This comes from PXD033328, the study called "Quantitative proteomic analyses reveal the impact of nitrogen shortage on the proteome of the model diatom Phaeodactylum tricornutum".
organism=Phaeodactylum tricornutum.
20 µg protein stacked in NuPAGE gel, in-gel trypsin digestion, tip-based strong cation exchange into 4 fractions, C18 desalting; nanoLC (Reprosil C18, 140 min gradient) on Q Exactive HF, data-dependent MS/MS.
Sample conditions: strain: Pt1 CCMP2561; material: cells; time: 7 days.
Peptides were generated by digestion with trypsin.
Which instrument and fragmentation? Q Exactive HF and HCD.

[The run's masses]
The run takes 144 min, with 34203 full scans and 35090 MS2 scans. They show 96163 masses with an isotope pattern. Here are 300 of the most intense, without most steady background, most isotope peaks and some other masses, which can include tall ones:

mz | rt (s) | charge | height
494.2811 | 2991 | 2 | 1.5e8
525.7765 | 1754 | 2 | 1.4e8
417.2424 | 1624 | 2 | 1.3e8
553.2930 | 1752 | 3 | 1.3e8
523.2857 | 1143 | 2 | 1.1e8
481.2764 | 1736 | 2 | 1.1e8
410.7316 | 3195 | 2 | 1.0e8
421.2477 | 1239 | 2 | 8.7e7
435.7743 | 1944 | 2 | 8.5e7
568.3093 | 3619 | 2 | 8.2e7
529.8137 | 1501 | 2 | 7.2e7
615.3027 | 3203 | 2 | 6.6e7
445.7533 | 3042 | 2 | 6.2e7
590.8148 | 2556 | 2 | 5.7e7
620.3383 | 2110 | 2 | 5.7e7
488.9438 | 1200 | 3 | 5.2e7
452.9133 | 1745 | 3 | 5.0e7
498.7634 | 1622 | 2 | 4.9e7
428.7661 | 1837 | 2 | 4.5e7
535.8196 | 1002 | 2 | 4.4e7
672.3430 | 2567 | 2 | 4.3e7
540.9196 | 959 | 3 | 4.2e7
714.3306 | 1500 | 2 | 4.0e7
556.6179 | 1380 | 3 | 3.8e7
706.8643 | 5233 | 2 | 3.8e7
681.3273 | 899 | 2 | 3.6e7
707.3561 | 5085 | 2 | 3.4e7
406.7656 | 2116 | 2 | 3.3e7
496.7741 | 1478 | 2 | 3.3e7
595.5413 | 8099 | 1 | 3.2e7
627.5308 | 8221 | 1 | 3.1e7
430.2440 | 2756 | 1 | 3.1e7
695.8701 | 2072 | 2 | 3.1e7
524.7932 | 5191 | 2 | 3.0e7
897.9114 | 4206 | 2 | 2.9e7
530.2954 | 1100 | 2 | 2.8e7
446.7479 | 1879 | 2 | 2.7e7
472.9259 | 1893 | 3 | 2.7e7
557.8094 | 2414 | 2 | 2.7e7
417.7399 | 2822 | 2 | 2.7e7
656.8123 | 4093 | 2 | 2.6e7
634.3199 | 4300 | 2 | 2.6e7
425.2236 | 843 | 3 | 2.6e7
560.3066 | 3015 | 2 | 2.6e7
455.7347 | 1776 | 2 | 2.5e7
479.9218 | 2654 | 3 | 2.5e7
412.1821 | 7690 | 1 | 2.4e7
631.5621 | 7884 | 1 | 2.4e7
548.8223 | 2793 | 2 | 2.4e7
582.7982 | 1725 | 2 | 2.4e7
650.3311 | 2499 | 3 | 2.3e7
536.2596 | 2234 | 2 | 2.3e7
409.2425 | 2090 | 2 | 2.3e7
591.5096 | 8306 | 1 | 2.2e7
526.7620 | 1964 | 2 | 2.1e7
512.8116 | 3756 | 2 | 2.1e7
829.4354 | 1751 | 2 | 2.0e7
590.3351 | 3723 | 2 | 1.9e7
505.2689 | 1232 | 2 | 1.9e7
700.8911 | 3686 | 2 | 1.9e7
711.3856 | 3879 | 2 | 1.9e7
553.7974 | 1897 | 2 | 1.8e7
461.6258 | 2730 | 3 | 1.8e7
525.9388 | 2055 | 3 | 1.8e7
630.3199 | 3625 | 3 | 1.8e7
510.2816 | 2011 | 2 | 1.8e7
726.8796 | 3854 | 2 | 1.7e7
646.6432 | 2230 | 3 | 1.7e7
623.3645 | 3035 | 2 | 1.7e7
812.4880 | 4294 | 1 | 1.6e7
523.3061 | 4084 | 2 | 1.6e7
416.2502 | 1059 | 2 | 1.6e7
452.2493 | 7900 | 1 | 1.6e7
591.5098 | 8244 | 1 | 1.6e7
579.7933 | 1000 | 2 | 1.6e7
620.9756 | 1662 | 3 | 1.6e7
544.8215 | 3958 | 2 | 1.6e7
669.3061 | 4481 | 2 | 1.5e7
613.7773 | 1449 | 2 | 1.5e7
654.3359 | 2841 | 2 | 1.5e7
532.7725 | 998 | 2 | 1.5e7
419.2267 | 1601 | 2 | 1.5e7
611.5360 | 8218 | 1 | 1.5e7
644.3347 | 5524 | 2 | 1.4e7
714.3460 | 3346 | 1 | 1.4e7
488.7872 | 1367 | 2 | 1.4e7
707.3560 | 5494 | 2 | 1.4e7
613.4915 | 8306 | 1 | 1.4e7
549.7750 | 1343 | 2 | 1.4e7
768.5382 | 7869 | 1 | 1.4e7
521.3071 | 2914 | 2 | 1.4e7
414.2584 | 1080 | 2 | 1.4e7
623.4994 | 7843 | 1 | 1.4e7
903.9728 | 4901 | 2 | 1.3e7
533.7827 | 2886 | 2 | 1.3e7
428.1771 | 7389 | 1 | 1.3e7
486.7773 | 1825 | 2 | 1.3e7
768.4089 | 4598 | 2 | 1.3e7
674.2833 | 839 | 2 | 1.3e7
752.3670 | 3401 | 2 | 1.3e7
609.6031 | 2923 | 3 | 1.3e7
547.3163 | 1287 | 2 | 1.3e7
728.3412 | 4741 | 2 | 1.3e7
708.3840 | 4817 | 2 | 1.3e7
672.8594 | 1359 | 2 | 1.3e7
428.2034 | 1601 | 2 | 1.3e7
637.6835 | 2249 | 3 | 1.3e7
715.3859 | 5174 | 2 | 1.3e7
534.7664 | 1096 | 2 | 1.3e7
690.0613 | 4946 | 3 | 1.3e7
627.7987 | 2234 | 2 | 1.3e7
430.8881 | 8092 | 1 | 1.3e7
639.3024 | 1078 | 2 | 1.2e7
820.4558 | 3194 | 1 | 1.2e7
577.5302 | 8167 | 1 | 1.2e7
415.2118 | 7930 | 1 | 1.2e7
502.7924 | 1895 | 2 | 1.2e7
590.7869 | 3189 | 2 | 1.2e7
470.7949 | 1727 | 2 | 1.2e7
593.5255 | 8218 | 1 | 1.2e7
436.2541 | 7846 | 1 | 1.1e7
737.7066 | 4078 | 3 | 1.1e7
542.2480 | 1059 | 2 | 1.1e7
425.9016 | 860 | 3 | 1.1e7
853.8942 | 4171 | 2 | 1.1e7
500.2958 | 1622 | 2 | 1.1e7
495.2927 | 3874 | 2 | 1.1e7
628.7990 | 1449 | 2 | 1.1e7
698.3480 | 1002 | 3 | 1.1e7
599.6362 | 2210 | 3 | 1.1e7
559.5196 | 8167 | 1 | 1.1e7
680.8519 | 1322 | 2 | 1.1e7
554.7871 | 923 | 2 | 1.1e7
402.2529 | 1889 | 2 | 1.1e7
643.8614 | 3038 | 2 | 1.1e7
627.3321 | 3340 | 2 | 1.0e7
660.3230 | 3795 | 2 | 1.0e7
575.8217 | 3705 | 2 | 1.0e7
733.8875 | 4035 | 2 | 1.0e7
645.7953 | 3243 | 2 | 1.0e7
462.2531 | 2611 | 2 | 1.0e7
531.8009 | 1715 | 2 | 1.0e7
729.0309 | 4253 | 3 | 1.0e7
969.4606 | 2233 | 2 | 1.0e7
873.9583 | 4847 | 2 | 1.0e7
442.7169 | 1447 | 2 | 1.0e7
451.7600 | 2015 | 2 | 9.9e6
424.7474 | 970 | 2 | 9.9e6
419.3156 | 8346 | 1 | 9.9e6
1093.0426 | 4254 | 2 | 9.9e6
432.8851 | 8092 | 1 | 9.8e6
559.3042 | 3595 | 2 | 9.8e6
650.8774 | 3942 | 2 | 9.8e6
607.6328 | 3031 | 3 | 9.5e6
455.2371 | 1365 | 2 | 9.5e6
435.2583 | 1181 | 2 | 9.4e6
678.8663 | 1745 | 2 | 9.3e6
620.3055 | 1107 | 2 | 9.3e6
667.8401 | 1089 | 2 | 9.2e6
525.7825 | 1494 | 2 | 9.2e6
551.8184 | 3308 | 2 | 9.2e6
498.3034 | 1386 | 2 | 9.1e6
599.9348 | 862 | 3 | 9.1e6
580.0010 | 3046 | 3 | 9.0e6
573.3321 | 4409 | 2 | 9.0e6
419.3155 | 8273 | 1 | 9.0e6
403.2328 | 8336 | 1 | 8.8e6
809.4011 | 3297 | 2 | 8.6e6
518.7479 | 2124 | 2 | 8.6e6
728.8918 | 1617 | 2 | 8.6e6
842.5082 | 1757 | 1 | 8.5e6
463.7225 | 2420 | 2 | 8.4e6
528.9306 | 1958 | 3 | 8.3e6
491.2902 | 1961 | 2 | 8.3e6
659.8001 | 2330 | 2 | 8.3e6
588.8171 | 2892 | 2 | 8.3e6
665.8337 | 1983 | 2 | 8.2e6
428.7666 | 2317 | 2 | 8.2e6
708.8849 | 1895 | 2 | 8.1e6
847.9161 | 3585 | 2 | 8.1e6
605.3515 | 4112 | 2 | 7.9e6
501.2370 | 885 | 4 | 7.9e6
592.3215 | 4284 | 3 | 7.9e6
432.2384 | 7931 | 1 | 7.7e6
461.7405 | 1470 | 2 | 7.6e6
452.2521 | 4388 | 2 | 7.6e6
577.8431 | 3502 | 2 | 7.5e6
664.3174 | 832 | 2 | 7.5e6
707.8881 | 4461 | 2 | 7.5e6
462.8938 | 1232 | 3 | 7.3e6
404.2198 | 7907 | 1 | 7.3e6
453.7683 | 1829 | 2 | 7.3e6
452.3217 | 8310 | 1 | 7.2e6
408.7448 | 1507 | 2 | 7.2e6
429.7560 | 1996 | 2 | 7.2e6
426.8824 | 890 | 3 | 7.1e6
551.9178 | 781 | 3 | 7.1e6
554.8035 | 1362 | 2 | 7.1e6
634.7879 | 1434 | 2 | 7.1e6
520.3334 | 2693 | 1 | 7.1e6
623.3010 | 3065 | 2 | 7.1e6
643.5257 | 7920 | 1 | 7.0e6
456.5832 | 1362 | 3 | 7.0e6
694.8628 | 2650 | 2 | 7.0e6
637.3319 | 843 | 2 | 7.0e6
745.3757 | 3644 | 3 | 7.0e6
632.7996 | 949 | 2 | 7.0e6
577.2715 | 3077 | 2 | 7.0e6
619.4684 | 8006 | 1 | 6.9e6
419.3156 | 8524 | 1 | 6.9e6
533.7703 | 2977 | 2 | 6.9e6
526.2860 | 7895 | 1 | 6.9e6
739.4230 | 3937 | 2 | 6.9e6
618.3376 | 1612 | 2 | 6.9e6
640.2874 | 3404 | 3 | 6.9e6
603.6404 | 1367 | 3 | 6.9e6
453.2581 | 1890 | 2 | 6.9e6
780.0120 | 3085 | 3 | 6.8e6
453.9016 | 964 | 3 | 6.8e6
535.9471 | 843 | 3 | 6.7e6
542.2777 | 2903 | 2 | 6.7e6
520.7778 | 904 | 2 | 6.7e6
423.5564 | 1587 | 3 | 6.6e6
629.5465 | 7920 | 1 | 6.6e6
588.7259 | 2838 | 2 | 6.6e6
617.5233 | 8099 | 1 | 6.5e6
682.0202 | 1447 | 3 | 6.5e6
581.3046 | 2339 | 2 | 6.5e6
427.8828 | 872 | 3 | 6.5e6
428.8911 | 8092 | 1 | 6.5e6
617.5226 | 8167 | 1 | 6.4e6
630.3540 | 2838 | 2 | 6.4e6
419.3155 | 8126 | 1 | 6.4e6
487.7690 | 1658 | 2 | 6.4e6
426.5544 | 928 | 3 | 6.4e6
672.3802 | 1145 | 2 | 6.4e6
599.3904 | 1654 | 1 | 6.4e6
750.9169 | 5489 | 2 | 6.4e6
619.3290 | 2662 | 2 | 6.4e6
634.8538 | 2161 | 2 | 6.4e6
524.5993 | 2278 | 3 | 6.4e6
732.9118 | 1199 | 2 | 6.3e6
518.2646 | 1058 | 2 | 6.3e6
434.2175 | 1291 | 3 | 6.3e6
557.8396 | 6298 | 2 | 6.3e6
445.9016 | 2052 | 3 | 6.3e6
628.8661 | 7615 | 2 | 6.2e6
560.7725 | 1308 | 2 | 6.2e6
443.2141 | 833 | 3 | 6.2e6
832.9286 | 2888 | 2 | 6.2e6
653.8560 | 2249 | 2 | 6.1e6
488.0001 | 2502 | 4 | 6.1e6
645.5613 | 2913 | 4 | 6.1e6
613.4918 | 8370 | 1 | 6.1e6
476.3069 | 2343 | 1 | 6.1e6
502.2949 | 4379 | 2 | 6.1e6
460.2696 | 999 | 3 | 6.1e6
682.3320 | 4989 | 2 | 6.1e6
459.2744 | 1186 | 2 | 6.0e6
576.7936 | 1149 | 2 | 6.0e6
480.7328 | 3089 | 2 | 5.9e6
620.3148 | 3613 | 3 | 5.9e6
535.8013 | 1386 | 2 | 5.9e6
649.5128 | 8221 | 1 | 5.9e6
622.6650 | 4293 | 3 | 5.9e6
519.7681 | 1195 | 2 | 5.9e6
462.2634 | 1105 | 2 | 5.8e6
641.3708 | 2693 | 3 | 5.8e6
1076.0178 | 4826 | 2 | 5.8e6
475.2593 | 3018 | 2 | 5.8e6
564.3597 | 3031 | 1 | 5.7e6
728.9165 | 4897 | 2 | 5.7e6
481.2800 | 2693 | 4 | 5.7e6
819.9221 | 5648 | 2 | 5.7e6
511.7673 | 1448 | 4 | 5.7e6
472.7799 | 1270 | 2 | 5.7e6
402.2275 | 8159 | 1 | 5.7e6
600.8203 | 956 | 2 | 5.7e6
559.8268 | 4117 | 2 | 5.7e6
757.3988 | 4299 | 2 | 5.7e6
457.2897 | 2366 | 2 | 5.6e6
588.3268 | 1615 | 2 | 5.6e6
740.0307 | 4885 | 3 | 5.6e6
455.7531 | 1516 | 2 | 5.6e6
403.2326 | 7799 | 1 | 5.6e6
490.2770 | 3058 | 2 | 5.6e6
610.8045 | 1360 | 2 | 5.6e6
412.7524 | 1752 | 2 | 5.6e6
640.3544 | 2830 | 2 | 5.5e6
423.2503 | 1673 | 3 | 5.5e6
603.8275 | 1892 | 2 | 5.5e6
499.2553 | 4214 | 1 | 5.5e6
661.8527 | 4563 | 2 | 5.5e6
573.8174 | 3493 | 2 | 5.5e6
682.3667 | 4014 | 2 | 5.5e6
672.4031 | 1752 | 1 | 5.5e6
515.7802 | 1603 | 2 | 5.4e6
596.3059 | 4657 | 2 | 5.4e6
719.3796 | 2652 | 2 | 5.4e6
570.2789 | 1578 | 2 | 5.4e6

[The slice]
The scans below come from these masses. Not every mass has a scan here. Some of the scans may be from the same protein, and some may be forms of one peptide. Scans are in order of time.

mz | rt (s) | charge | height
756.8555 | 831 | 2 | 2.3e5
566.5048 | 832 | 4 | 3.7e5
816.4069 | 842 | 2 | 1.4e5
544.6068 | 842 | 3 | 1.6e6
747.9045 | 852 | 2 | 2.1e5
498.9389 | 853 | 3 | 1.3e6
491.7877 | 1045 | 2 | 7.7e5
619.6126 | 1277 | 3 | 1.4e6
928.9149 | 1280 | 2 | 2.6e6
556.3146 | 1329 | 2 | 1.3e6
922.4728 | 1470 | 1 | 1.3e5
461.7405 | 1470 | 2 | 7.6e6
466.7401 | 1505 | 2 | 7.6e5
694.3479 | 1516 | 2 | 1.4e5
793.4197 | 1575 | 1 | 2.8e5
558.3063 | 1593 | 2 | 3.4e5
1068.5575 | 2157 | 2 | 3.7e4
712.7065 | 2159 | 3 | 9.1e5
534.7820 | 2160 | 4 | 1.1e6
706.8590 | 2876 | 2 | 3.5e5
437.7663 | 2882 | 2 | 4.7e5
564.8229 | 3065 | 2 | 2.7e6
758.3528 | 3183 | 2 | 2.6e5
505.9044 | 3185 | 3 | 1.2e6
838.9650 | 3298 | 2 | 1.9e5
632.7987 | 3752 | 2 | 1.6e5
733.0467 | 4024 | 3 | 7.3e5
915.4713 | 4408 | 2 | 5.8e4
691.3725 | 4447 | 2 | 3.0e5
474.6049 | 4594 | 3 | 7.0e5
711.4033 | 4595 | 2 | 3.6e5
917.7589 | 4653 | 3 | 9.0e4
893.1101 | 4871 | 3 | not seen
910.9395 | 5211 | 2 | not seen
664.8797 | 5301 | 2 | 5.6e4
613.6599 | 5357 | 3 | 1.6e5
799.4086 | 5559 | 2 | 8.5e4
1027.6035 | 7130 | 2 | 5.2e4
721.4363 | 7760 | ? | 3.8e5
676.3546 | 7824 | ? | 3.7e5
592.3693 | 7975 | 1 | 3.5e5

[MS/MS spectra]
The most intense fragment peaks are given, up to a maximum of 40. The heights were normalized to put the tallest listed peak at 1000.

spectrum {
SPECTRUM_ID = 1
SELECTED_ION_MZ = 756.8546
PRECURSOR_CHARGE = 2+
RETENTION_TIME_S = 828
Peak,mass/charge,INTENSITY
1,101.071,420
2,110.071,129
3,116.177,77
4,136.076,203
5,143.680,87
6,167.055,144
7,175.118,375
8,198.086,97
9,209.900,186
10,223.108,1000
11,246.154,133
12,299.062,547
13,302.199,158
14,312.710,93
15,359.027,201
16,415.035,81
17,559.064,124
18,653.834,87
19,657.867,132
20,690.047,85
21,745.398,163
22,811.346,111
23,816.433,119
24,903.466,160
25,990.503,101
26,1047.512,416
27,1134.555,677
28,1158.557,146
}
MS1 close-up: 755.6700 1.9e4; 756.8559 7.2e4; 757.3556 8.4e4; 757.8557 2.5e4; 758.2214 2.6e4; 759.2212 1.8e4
Assigned peaks:
175.12: y1
246.15: y2
745.40: y7
816.43: y8
903.47: y9
990.50: y10
1047.51: y11
1134.56: y12
223.11: a2
101.07: imm. Q
136.08: imm. Y
Proposed peptide: SYQSGSSASNNAIAR (0.99)

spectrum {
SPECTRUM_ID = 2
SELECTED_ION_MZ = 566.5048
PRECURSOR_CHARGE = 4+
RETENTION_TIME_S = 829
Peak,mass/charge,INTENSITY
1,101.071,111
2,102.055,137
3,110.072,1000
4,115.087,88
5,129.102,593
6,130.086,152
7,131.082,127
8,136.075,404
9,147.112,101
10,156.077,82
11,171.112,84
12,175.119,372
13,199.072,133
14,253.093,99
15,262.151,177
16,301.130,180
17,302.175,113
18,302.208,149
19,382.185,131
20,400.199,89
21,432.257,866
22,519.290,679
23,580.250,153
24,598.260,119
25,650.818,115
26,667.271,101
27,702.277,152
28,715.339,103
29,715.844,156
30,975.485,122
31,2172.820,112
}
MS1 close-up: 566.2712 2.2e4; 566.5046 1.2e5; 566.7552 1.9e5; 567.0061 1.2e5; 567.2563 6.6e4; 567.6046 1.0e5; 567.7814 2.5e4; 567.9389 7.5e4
Assigned peaks:
175.12: y1
262.15: y2
432.26: y4
519.29: y5
975.49: y9
598.26: b7
702.28: b14++
580.25: b7-H2O
131.08: a2
171.11: internal GL
253.09: internal HD
301.13: internal YH
101.07: imm. Q
102.06: imm. E
110.07: imm. H
136.08: imm. Y
Proposed peptide: ASSHGSASESSYHDVNQSGLSR (0.90)

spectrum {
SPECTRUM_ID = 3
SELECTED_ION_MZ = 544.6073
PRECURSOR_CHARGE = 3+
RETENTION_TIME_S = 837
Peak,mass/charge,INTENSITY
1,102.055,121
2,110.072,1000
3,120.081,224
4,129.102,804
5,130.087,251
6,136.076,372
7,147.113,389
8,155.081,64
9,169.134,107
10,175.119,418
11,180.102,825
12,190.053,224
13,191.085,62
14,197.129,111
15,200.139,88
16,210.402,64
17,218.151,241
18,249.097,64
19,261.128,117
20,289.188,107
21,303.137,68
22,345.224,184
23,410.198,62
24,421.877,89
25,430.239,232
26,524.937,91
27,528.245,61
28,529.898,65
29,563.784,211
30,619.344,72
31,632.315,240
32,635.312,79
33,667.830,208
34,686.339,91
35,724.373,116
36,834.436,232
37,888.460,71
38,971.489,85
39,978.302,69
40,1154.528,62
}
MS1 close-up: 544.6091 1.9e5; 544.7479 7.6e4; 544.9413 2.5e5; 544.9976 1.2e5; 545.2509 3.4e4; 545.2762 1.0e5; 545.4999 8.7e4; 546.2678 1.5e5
Assigned peaks:
147.11: y1
218.15: y2
289.19: y3
619.34: y7
834.44: y9
971.49: y10
686.34: y14++
261.13: b2
129.10: y1-H2O
130.09: y1-NH3
200.14: y2-H2O
197.13: b2-CH4SO
102.06: imm. E
110.07: imm. H
Proposed peptide: IM[+15.9949]ASIEHSQTSAAAAK (0.90)

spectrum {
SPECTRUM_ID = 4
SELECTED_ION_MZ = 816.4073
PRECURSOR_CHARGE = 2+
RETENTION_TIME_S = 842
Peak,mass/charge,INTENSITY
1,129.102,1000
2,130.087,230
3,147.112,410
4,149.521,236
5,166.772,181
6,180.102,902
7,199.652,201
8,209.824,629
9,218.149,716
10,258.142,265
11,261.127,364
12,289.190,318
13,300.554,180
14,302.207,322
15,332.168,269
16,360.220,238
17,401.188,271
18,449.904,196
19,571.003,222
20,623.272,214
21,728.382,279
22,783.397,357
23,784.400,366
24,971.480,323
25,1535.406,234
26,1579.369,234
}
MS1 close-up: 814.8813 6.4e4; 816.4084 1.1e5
Same neutral mass as scan 3, in a different charge state and at about the same time. The peaks in common include scan 3's b2, y1, y2, y3 and y10.
Assigned peaks:
147.11: y1
218.15: y2
289.19: y3
360.22: y4
971.48: y10
261.13: b2
332.17: b3
129.10: y1-H2O
130.09: y1-NH3
401.19: b4-H2O
784.40: precursor-CH4SO++
Proposed peptide: IM[+15.9949]ASIEHSQTSAAAAK (0.90)

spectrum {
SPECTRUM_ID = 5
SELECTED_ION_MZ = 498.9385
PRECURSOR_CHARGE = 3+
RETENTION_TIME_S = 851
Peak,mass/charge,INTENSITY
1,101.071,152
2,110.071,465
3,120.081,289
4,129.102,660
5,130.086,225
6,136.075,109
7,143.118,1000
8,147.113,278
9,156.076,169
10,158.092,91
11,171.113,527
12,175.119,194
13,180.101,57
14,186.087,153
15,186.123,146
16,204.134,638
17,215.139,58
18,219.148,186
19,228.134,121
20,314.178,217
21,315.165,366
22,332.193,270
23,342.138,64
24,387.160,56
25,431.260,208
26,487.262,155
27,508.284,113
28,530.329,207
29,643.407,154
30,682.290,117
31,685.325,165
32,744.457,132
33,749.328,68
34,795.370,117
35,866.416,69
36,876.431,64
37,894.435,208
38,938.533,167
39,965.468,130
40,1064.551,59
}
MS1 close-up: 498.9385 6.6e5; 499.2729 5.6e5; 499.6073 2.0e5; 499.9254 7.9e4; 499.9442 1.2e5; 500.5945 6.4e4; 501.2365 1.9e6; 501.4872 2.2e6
Assigned peaks:
147.11: y1
204.13: y2
332.19: y3
431.26: y4
530.33: y5
643.41: y6
744.46: y7
938.53: y9
171.11: b2
228.13: b3
1064.55: b12
129.10: y1-H2O
130.09: y1-NH3
186.12: y2-H2O
315.17: y3-NH3
143.12: a2
158.09: internal NA-CO
186.09: internal NA
215.14: internal TI
101.07: imm. Q
110.07: imm. H
Proposed peptide: VAGGSNAGHTIVVQGK (0.99)

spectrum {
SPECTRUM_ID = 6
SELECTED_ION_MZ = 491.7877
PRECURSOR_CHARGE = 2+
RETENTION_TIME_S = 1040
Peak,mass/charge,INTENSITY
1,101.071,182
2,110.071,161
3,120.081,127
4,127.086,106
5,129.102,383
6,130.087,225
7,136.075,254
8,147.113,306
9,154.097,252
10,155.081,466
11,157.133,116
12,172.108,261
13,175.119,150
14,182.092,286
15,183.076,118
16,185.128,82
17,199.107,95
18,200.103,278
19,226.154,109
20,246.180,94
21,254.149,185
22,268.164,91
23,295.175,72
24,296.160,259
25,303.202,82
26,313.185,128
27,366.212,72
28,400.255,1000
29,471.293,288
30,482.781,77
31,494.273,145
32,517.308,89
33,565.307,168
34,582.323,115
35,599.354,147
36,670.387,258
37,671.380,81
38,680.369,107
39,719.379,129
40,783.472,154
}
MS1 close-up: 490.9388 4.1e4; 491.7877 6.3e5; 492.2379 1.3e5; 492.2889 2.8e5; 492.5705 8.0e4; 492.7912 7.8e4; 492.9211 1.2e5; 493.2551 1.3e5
Assigned peaks:
147.11: y1
246.18: y2
303.20: y3
400.26: y4
471.29: y5
599.35: y6
670.39: y7
783.47: y8
200.10: b2
313.19: b3
680.37: b7
129.10: y1-H2O
130.09: y1-NH3
582.32: y6-NH3
182.09: b2-H2O
183.08: b2-NH3
295.18: b3-H2O
296.16: b3-NH3
366.21: b4-H2O
494.27: b5-H2O
565.31: b6-H2O
719.38: b8-H2O
101.07: a1
172.11: a2
482.78: precursor-H2O++
127.09: internal PG-CO
155.08: internal PG
157.13: internal AL-CO
185.13: internal AL
254.15: internal PGV
Proposed peptide: QALAQAPGVK (0.99)

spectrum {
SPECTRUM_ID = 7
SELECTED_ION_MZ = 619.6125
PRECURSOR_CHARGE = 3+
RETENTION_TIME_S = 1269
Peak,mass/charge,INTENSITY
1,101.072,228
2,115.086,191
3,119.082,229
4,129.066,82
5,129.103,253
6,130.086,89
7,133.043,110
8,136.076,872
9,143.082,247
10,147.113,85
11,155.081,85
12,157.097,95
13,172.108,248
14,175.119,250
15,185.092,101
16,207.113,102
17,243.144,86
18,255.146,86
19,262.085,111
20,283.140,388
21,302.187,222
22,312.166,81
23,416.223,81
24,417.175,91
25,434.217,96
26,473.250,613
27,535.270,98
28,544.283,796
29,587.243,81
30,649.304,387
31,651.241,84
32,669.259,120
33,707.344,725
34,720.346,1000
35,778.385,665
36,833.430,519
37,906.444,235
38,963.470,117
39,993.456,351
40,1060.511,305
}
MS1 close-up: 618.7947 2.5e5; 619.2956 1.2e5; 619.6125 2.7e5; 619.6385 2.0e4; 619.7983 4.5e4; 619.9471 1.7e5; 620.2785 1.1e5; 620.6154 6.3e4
Assigned peaks:
175.12: y1
416.22: y4
473.25: y5
544.28: y6
707.34: y7
778.39: y8
906.44: y9
963.47: y10
1060.51: y11
129.07: b2
255.15: y2-NH3
312.17: y3-NH3
101.07: a2
155.08: internal PG
157.10: internal PS-CO
185.09: internal PS
283.14: internal PGQ
669.26: internal PSYSSM[+15.9949]
136.08: imm. Y
Proposed peptide: GAPSYSSM[+15.9949]PGQAYAGSGPR (0.99)

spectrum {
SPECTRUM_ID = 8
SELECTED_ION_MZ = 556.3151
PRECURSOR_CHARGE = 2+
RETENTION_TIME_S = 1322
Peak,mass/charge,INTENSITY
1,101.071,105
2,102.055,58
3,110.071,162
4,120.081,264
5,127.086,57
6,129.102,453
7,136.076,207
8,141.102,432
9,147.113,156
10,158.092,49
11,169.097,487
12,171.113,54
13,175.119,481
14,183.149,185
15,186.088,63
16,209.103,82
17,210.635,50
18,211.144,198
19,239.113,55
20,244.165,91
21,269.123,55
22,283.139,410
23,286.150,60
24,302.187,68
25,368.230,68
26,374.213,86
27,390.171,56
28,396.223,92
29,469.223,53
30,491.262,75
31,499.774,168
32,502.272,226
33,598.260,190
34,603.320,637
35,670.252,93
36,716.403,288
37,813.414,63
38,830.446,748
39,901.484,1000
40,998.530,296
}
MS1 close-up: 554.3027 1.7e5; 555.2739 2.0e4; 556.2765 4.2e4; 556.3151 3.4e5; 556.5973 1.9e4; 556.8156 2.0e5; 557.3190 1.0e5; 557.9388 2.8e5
Assigned peaks:
175.12: y1
374.21: y3
502.27: y4
603.32: y5
716.40: y6
830.45: y7
901.48: y8
998.53: y9
499.77: y9++
211.14: b2
396.22: b4
158.09: y1-NH3
286.15: y2-NH3
813.41: y7-NH3
491.26: y9-NH3++
183.15: a2
368.23: a4
141.10: internal PA-CO
169.10: internal PA
186.09: internal AN
283.14: internal PAN
101.07: imm. Q
Proposed peptide: LPANLTQAQR (0.99)

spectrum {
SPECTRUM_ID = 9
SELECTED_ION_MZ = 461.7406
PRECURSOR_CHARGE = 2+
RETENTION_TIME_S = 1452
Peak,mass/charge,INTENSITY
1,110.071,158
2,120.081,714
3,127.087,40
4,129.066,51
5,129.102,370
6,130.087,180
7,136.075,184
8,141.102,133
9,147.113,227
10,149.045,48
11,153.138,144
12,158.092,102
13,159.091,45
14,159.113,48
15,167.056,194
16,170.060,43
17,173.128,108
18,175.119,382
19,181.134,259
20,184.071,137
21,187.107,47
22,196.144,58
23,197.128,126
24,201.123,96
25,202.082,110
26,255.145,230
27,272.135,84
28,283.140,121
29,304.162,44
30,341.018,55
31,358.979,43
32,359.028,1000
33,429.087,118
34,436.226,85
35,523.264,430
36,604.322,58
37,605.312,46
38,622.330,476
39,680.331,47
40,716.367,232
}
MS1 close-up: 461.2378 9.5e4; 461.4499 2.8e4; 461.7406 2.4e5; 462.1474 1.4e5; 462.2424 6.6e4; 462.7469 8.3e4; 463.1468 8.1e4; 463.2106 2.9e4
Assigned peaks:
175.12: y1
436.23: y3
523.26: y4
622.33: y5
202.08: b3
158.09: y1-NH3
272.14: y2-NH3
604.32: y5-H2O
184.07: b3-H2O
283.14: b4-H2O
120.08: imm. F
Proposed peptide: GGSVVSFNR (0.99)

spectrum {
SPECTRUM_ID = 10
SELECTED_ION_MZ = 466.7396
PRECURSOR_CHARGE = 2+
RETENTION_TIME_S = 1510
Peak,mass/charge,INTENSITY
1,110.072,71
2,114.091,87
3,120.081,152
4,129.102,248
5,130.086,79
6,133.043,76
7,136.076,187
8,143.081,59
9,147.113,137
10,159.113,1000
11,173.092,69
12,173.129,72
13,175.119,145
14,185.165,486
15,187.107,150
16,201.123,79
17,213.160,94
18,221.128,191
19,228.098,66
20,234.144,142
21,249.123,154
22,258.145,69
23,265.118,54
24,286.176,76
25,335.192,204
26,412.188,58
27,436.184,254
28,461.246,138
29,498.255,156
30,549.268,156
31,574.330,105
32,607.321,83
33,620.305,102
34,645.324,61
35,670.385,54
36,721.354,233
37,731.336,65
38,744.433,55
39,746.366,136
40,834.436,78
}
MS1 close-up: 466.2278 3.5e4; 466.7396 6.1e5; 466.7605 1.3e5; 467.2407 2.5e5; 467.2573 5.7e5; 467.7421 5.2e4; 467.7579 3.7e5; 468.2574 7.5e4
Assigned peaks:
147.11: y1
234.14: y2
335.19: y3
498.26: y4
645.32: y5
746.37: y6
187.11: b2
129.10: y1-H2O
130.09: y1-NH3
159.11: a2
173.13: internal VT-CO
201.12: internal VT
221.13: internal TF-CO
249.12: internal TF
265.12: internal YT
412.19: internal TFY
120.08: imm. F
136.08: imm. Y
Proposed peptide: SVTFYTSK (0.99)
Probable second peptide in the scan: VLTALC[+57.0215]EK [z=2] - b2 213.16, y3 436.18, y4 549.27, y5 620.31, y6 721.35, y7 834.44

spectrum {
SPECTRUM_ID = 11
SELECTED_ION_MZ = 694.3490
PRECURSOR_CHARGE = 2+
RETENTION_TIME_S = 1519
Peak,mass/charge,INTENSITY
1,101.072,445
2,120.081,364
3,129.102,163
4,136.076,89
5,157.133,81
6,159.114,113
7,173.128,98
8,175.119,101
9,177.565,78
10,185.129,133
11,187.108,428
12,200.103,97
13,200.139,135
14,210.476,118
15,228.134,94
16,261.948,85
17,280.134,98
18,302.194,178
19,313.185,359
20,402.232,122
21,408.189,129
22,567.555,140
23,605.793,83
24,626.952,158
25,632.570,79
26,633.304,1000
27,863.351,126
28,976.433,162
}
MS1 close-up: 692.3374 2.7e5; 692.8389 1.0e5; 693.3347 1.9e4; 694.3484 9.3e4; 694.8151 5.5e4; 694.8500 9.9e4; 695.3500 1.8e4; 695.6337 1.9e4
Assigned peaks:
408.19: y3
633.30: y5
863.35: y7
976.43: y8
185.13: b2
313.19: b3
129.10: y1-H2O
157.13: a2
101.07: imm. Q
Proposed peptide: LAQVIDDPQC[+57.0215]TK (0.99)

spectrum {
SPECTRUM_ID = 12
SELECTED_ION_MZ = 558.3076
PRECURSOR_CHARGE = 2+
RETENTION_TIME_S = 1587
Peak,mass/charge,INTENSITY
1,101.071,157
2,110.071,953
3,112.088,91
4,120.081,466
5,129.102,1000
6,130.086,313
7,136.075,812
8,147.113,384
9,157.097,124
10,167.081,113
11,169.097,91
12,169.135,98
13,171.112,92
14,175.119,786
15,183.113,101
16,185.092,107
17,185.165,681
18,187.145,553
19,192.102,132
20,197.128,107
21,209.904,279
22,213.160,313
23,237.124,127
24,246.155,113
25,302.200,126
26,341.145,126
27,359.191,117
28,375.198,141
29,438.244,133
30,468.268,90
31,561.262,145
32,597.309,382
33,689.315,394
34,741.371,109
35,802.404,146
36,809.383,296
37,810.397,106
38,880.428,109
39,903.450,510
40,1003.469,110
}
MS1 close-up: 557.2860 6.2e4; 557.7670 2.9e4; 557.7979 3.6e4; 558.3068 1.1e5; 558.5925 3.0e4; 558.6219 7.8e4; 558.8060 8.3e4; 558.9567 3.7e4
Assigned peaks:
175.12: y1
246.16: y2
375.20: y3
561.26: y5
689.32: y6
802.40: y7
903.45: y8
213.16: b2
185.17: a2
101.07: imm. Q
112.09: imm. R-NH3
Proposed peptide: LVTLQADEAR (0.99)

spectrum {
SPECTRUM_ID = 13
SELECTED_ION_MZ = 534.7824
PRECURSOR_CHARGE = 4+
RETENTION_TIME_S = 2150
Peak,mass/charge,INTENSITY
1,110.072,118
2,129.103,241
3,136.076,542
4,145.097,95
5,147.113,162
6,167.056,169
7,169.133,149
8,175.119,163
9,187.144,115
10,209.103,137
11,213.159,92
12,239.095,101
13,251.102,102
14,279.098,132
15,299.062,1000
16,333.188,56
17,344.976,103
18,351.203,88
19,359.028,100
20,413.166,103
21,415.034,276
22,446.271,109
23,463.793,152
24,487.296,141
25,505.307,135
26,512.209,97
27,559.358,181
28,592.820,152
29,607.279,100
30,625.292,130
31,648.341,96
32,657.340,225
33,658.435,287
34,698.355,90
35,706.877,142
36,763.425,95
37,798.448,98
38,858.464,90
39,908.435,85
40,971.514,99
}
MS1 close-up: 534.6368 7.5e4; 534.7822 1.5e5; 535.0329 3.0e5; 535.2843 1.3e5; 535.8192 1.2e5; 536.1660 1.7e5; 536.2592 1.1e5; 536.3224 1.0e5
Assigned peaks:
175.12: y1
487.30: y5
351.20: y7++
798.45: y8
592.82: y11++
657.34: y12++
706.88: y13++
209.10: b2
512.21: b5
625.29: b6
648.34: y12-H2O++
698.36: y13-NH3++
607.28: b6-H2O
110.07: imm. H
Proposed peptide: AHSESIVVETERPVDVAAAR (0.99)

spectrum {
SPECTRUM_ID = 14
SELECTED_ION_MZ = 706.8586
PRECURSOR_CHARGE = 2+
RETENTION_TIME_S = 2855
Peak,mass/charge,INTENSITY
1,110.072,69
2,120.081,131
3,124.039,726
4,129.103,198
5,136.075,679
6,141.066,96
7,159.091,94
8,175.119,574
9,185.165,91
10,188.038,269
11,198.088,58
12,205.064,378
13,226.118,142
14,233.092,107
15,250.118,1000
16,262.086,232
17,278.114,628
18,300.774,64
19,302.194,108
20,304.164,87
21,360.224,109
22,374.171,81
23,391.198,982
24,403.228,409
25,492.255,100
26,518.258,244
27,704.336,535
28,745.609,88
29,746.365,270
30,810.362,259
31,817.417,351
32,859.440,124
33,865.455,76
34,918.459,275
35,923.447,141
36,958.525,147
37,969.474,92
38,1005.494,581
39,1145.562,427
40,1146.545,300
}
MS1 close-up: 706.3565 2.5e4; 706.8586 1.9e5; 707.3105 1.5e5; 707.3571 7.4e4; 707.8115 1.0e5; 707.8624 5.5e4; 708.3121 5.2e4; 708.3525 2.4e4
Assigned peaks:
360.22: y3
810.36: y7
923.45: y8
278.11: b2
391.20: b3
129.10: y1-H2O
746.37: y7-CH4SO
958.53: y9-CH4SO
1005.49: y9-NH3
374.17: b3-NH3
250.12: a2
136.08: imm. Y
Proposed peptide: NYLVLSTM[+15.9949]DNVK (0.90)

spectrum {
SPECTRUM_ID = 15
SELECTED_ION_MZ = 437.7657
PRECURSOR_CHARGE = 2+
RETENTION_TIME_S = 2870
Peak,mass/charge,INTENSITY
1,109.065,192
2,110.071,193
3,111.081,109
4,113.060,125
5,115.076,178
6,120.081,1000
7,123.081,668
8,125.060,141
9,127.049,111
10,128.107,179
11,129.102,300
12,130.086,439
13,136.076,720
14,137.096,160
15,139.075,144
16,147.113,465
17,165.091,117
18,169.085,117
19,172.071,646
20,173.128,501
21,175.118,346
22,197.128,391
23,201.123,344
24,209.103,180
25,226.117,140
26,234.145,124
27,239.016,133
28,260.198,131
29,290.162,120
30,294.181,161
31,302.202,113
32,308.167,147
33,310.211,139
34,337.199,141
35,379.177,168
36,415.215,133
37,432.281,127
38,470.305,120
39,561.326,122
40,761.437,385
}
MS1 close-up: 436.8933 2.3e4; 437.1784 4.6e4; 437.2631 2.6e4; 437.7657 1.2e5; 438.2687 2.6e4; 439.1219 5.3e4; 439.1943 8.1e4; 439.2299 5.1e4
Assigned peaks:
147.11: y1
260.20: y2
432.28: y4
561.33: y5
761.44: y7
201.12: b2
129.10: y1-H2O
130.09: y1-NH3
173.13: a2
Proposed peptide: LSLETALK (0.95)

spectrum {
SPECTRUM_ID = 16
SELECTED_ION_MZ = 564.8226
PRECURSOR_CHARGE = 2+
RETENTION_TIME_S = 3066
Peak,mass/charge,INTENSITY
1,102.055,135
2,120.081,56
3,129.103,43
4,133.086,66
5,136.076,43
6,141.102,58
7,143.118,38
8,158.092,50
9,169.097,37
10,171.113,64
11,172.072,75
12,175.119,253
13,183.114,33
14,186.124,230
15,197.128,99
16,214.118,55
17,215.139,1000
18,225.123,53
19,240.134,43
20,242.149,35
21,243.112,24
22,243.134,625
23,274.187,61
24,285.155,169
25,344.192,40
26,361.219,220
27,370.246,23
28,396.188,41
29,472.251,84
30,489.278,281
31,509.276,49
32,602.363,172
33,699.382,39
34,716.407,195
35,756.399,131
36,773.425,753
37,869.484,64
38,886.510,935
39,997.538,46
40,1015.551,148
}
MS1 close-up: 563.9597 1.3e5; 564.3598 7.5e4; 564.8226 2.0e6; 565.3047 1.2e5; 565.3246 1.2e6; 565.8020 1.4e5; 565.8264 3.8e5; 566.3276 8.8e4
Assigned peaks:
175.12: y1
274.19: y2
361.22: y3
489.28: y4
602.36: y5
716.41: y6
773.43: y7
886.51: y8
1015.55: y9
243.13: b2
158.09: y1-NH3
344.19: y3-NH3
472.25: y4-NH3
699.38: y6-NH3
756.40: y7-NH3
869.48: y8-NH3
997.54: y9-H2O
225.12: b2-H2O
509.28: b5-H2O
215.14: a2
143.12: internal LG-CO
171.11: internal LG
172.07: internal GN
242.15: internal LQ
285.16: internal LGN
102.06: imm. E
Proposed peptide: LELGNLQSVR (0.99)

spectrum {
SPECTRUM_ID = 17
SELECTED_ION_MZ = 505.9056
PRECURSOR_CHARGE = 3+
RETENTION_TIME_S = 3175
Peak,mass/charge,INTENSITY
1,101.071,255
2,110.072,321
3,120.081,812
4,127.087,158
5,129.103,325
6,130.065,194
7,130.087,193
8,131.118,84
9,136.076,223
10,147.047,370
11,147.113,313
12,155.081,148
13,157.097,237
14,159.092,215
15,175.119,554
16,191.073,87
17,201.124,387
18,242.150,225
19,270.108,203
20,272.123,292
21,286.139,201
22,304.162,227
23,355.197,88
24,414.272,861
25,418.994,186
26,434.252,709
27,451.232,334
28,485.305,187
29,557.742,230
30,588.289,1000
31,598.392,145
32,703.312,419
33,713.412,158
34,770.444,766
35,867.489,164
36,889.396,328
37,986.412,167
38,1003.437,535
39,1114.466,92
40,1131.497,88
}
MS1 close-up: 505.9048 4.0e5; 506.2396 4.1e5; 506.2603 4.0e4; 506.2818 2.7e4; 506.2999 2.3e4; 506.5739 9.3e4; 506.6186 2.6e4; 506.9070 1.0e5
Assigned peaks:
175.12: y1
304.16: y2
451.23: y3
588.29: y4
703.31: y5
889.40: y6
1003.44: y7
1131.50: y8
157.10: b2
272.12: b3
986.41: y7-NH3
1114.47: y8-NH3
557.74: y8-NH3++
129.10: a2
242.15: internal LQ
286.14: internal GDL
101.07: imm. Q
110.07: imm. H
120.08: imm. F
159.09: imm. W
Proposed peptide: VGDLQNWDHFER (0.99)

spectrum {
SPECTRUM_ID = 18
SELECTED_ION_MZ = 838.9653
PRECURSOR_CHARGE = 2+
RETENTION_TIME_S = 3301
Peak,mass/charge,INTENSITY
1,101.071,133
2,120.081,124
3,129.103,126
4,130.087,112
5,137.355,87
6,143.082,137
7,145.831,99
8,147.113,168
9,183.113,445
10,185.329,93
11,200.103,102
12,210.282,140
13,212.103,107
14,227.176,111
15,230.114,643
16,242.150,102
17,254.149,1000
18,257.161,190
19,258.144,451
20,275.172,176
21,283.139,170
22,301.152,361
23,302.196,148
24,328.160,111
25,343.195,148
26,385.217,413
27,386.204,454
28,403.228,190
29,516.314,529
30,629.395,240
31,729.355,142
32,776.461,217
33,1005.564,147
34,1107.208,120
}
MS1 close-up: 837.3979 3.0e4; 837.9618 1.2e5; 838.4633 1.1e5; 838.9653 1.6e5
Assigned peaks:
147.11: y1
275.17: y2
403.23: y3
516.31: y4
629.40: y5
776.46: y6
1005.56: y8
343.20: b4
129.10: y1-H2O
130.09: y1-NH3
257.16: y2-H2O
258.14: y2-NH3
385.22: y3-H2O
386.20: y3-NH3
183.11: b2-H2O
254.15: b3-H2O
143.08: internal AA
200.10: internal AQ
212.10: internal QT-H2O
227.18: internal LL
230.11: internal QT
242.15: internal LQ
328.16: internal AQQ
101.07: imm. Q
120.08: imm. F
Proposed peptide: LSAAAQQTQFLLQQK isolated at M+2 (0.98)

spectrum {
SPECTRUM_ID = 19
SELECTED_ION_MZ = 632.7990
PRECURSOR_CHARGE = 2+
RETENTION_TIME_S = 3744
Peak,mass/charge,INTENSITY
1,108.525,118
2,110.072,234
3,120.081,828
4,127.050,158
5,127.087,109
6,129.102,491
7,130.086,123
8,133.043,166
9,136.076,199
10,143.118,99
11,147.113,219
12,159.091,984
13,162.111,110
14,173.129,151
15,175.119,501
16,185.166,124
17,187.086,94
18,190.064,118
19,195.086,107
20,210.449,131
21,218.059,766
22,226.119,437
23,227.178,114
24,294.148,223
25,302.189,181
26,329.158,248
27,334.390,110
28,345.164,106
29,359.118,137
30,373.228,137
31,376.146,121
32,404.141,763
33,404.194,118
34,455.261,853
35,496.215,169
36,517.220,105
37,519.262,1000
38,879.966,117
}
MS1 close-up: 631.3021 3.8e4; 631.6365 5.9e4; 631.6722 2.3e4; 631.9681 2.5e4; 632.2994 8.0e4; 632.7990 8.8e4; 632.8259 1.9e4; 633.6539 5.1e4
Assigned peaks:
147.11: y1
294.15: y2
519.26: y4
218.06: b2
404.14: b3
517.22: b4
129.10: y1-H2O
130.09: y1-NH3
404.19: y3-H2O
455.26: y4-CH4SO
133.04: a1
190.06: a2
376.15: a3
226.12: internal PQ
159.09: imm. W
Proposed peptide: C[+57.0215]GWLDIPQM[+15.9949]K isolated at M+1 (0.99)

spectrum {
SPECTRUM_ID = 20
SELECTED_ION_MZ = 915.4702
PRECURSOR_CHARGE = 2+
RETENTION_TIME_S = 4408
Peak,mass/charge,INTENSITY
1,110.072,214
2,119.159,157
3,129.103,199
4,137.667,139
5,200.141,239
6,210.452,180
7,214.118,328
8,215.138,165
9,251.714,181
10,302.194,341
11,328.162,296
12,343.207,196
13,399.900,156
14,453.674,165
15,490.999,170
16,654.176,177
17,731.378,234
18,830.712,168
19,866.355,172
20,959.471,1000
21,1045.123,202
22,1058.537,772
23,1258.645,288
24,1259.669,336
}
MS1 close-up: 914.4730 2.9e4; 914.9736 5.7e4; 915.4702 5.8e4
Assigned peaks:
343.21: y3
731.38: y7
959.47: y10
1058.54: y11
1258.65: y13
214.12: b2
328.16: b3
Proposed peptide: VNNLESLVGGNPGSFPAR isolated at M+2 (0.90)

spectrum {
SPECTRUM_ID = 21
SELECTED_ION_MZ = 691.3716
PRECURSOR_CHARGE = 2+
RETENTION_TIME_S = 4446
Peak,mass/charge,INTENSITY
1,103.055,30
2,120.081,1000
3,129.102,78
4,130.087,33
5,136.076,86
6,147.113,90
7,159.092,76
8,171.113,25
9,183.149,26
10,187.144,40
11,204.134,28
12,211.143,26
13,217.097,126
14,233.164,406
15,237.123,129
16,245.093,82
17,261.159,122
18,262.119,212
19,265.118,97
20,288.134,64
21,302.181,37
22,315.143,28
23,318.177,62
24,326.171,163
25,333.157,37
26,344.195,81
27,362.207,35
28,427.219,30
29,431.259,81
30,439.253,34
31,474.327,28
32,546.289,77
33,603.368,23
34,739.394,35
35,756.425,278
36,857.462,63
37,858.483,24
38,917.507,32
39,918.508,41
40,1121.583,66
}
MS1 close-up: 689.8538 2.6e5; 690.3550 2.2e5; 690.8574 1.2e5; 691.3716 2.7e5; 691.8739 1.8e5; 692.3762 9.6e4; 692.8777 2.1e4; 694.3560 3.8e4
Assigned peaks:
147.11: y1
204.13: y2
318.18: y3
431.26: y4
546.29: y5
756.43: y7
1121.58: y10
261.16: b2
362.21: b3
129.10: y1-H2O
130.09: y1-NH3
739.39: y7-NH3
344.20: b3-H2O
233.16: a2
183.15: internal PL-CO
211.14: internal PL
237.12: internal TY-CO
265.12: internal TY
326.17: internal PLD
427.22: internal TPLD
439.25: internal PLDL
120.08: imm. F
136.08: imm. Y
Proposed peptide: FITYTPLDLNGK (0.99)

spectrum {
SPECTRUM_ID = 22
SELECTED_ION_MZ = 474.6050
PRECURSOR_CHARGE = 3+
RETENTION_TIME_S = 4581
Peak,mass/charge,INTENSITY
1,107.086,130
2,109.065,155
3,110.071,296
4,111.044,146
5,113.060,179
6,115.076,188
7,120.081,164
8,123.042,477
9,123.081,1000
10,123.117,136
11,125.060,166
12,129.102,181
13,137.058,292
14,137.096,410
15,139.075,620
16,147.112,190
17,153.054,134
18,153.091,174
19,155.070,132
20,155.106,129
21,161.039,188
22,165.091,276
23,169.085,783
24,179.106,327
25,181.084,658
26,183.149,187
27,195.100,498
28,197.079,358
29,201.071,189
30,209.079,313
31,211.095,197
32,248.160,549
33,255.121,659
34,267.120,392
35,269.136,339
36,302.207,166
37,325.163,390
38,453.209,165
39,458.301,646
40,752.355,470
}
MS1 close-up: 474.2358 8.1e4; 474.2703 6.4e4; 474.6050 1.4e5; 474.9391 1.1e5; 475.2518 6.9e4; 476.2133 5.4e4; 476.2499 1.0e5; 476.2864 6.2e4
Assigned peaks:
147.11: y1
248.16: y2
458.30: y4
453.21: b4
752.36: b7
129.10: y1-H2O
110.07: imm. H
Proposed peptide: DSLHALDLVPLTK (0.90)

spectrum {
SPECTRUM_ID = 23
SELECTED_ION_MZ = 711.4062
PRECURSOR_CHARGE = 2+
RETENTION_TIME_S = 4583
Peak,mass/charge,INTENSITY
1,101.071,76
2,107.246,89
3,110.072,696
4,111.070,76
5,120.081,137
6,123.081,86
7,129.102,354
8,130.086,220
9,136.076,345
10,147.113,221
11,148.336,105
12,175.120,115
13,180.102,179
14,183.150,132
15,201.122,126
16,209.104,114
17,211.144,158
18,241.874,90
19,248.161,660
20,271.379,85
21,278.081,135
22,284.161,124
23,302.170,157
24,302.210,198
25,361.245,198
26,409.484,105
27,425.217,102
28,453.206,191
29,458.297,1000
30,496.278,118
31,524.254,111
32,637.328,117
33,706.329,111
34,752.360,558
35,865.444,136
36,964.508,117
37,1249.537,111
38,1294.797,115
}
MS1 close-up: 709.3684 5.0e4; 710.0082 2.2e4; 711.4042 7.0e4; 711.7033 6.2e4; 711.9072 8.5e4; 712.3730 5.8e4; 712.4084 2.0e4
The same neutral mass as scan 22, at another charge and at about the same time. The peaks in common include scan 22's b4, b7, y1, y2 and y4.
Assigned peaks:
147.11: y1
248.16: y2
361.25: y3
458.30: y4
453.21: b4
524.25: b5
637.33: b6
752.36: b7
865.44: b8
964.51: b9
129.10: y1-H2O
130.09: y1-NH3
425.22: a4
183.15: internal PL-CO
201.12: internal SL
209.10: internal HA
211.14: internal PL
110.07: imm. H
Proposed peptide: DSLHALDLVPLTK (0.99)

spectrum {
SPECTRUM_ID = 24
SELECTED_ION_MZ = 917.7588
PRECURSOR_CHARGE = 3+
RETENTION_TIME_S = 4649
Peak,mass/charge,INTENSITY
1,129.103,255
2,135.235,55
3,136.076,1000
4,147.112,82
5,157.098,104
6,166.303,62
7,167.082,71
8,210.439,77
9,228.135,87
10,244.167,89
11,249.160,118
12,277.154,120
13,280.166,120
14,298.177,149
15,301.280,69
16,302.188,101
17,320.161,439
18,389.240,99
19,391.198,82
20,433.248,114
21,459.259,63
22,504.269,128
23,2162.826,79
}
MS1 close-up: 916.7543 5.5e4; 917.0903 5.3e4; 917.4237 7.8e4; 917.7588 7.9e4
Assigned peaks: none
Proposed peptide: unknown

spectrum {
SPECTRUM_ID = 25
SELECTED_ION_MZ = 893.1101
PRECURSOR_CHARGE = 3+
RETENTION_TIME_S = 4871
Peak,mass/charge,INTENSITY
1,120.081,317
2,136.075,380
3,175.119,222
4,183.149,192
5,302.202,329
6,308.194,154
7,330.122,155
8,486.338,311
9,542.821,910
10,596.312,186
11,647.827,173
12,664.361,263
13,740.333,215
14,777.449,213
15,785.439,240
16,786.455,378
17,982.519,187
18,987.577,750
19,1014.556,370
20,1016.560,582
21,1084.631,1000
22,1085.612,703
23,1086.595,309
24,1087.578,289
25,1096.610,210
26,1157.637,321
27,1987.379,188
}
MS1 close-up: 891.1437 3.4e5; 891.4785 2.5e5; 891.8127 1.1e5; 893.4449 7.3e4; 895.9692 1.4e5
Assigned peaks:
175.12: y1
664.36: y6
777.45: y7
987.58: y9
1084.63: y10
542.82: y10++
308.19: internal PPI
740.33: internal PYHNID
120.08: imm. F
136.08: imm. Y
Proposed peptide: FSPYHNIDPTEEYPPILVTTSTR (0.60)

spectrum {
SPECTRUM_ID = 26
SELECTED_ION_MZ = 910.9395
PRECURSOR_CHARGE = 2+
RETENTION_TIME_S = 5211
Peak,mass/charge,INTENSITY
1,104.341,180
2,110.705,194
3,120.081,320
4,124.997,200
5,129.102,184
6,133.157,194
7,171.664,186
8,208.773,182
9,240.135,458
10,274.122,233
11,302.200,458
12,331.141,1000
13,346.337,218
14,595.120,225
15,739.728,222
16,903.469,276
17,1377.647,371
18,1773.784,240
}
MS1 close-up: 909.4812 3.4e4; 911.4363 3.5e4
Assigned peaks:
903.47: y8
1377.65: y12
274.12: b2
331.14: b3
120.08: imm. F
Proposed peptide: IC[+57.0215]GLPDDFPLSC[+57.0215]TAVR (0.90)

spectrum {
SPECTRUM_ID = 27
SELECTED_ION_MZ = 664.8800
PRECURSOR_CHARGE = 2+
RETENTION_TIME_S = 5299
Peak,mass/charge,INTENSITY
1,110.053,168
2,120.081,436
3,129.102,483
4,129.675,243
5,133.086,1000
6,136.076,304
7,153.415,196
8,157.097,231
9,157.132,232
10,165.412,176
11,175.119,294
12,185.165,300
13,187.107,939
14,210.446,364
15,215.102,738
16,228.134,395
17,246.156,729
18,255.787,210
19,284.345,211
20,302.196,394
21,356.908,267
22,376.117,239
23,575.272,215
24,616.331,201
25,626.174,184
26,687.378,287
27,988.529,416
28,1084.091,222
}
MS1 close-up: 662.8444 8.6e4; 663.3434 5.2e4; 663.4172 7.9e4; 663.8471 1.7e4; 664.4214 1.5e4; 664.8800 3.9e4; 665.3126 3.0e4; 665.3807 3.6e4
Assigned peaks:
175.12: y1
246.16: y2
687.38: y7
988.53: y10
157.10: b2
228.13: b3
129.10: a2
Proposed peptide: GVAISTLAAALDAR (0.99)

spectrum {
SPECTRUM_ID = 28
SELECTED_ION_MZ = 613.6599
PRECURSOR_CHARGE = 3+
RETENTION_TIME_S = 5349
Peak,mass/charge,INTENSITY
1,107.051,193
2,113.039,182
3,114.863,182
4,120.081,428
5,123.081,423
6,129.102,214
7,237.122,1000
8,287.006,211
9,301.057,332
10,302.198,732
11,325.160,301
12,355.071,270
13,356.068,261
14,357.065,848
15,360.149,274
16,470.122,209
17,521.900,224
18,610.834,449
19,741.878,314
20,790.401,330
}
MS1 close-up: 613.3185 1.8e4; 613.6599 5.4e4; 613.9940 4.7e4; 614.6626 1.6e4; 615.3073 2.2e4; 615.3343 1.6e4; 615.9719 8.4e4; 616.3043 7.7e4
Assigned peaks: none
Proposed peptide: unknown

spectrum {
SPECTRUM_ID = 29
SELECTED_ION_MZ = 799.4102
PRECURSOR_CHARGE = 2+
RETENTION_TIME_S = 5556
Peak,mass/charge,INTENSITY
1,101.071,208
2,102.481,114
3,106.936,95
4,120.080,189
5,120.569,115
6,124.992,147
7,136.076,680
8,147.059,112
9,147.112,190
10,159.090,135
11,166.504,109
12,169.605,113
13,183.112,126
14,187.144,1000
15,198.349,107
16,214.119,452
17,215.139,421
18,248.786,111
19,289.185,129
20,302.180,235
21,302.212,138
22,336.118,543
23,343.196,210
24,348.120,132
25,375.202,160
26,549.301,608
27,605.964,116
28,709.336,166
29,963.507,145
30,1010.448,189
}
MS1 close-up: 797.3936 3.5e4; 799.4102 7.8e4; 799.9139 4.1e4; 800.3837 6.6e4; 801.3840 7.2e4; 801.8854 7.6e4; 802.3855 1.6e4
Assigned peaks:
147.11: y1
289.19: y3
963.51: y9
336.12: b3
343.20: y4-NH3
214.12: internal AAA
120.08: imm. F
136.08: imm. Y
Proposed peptide: YGDVTVELFDVAAAK (0.90)

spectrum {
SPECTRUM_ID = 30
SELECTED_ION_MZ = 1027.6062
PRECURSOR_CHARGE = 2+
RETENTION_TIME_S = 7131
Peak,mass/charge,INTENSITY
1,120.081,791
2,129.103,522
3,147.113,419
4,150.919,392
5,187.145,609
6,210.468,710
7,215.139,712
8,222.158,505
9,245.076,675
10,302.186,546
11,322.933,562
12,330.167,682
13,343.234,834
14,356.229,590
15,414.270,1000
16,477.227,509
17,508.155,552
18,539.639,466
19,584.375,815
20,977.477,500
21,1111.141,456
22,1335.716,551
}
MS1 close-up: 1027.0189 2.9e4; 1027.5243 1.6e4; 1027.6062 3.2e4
Assigned peaks: none
Proposed peptide: not identified

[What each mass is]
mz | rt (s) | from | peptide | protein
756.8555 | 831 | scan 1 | SYQSGSSASNNAIAR | SAP domain-containing protein (B7G829)
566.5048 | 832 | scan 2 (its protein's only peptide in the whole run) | ASSHGSASESSYHDVNQSGLSR | C3H1-type domain-containing protein (B7GAB9) (rests on one peptide)
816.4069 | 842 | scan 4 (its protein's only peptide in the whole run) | IM[+15.9949]ASIEHSQTSAAAAK | Uncharacterized protein (B7FTM6) (rests on one peptide)
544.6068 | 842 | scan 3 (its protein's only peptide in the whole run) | IM[+15.9949]ASIEHSQTSAAAAK | Uncharacterized protein (B7FTM6) (rests on one peptide)
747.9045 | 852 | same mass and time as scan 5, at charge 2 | VAGGSNAGHTIVVQGK | PHATRDRAFT_26256
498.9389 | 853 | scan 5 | VAGGSNAGHTIVVQGK | PHATRDRAFT_26256
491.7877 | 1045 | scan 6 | QALAQAPGVK | aspartate-semialdehyde dehydrogenase (B7FUX7)
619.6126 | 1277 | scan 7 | GAPSYSSM[+15.9949]PGQAYAGSGPR | Uncharacterized protein (B7GCF7)
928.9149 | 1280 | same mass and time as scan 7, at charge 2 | GAPSYSSM[+15.9949]PGQAYAGSGPR | Uncharacterized protein (B7GCF7)
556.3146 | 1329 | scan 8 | LPANLTQAQR | phosphogluconate dehydrogenase (NADP(+)-dependent, decarboxylating) (A0A8J9RZK2)
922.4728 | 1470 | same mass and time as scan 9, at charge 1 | GGSVVSFNR | Uncharacterized protein (B7GCF7)
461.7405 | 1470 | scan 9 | GGSVVSFNR | Uncharacterized protein (B7GCF7)
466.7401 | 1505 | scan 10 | SVTFYTSK | Prolyl endopeptidase (B7G1L4)
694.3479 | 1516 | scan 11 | LAQVIDDPQC[+57.0215]TK | protochlorophyllide reductase (B7FY80)
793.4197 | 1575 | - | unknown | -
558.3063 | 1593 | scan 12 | LVTLQADEAR | Uncharacterized protein (B7FQB2)
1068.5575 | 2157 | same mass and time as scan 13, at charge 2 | AHSESIVVETERPVDVAAAR | aspartate-semialdehyde dehydrogenase (B7FUX7)
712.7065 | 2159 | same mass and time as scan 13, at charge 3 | AHSESIVVETERPVDVAAAR | aspartate-semialdehyde dehydrogenase (B7FUX7)
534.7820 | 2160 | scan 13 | AHSESIVVETERPVDVAAAR | aspartate-semialdehyde dehydrogenase (B7FUX7)
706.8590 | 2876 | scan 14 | NYLVLSTM[+15.9949]DNVK | Prolyl endopeptidase (B7G1L4)
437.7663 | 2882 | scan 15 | LSLETALK | SAP domain-containing protein (B7G829)
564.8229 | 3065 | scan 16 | LELGNLQSVR | protochlorophyllide reductase (B7FY80)
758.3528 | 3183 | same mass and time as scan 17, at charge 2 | VGDLQNWDHFER | PHATRDRAFT_26256
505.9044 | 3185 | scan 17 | VGDLQNWDHFER | PHATRDRAFT_26256
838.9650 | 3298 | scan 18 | LSAAAQQTQFLLQQK isolated at M+2 | SAP domain-containing protein (B7G829)
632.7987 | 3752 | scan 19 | C[+57.0215]GWLDIPQM[+15.9949]K isolated at M+1 | PHATRDRAFT_26256
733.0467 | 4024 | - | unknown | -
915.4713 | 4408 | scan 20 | VNNLESLVGGNPGSFPAR isolated at M+2 | PHATRDRAFT_26256
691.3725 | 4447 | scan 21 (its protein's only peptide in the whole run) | FITYTPLDLNGK | rpl4 (rests on one peptide)
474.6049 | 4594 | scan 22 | DSLHALDLVPLTK | Uncharacterized protein (B7FQB2)
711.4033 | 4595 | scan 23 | DSLHALDLVPLTK | Uncharacterized protein (B7FQB2)
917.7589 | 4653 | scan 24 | unknown | -
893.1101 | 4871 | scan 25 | FSPYHNIDPTEEYPPILVTTSTR (uncertain) | Prolyl endopeptidase (B7G1L4), if the peptide is right
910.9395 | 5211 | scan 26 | IC[+57.0215]GLPDDFPLSC[+57.0215]TAVR | aspartate-semialdehyde dehydrogenase (B7FUX7)
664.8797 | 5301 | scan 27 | GVAISTLAAALDAR | phosphogluconate dehydrogenase (NADP(+)-dependent, decarboxylating) (A0A8J9RZK2)
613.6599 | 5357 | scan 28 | unknown | -
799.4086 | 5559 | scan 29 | YGDVTVELFDVAAAK | aspartate-semialdehyde dehydrogenase (B7FUX7)
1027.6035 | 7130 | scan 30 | unknown | -
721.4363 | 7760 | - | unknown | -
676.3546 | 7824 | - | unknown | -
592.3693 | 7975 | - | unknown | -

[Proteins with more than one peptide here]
- Scans 1, 15 and 18: 3 peptides of SAP domain-containing protein (PHATRDRAFT_48676, B7G829). These scans cover residues 274-303 and 392-399 of its 4825 residues.
- Scans 5, 17, 19 and 20: 4 peptides of Adenylosuccinate synthetase (PHATRDRAFT_26256, B7FUM7). These scans cover residues 62-79, 123-138, 238-249 and 396-405 of its 526 residues.
- Scans 6, 13, 26 and 29: 4 peptides of aspartate-semialdehyde dehydrogenase (PHATRDRAFT_10757, B7FUX7). These scans cover residues 49-63, 221-236 and 242-271 of its 345 residues.
- Scans 7 and 9: 2 peptides of Uncharacterized protein (PHATRDRAFT_49957, B7GCF7). These scans cover residues 238-256 and 471-479 of its 583 residues.
- Scans 8 and 27: 2 peptides of phosphogluconate dehydrogenase (NADP(+)-dependent, decarboxylating) (PTTT1_LOCUS6543, A0A8J9RZK2). These scans cover residues 98-111 and 259-268 of its 310 residues.
- Scans 10 and 14: 2 peptides of Prolyl endopeptidase (PHATRDRAFT_46548, B7G1L4). These scans cover residues 313-320 and 426-437 of its 793 residues. Scan 25 may belong here too.
- Scans 11 and 16: 2 peptides of protochlorophyllide reductase (PHATRDRAFT_56608, B7FY80). These scans cover residues 145-154 and 347-358 of its 433 residues.
- Scans 12, 22 and 23: 2 peptides of Uncharacterized protein (PHATRDRAFT_54026, B7FQB2). These scans cover residues 49-61 and 82-91 of its 308 residues.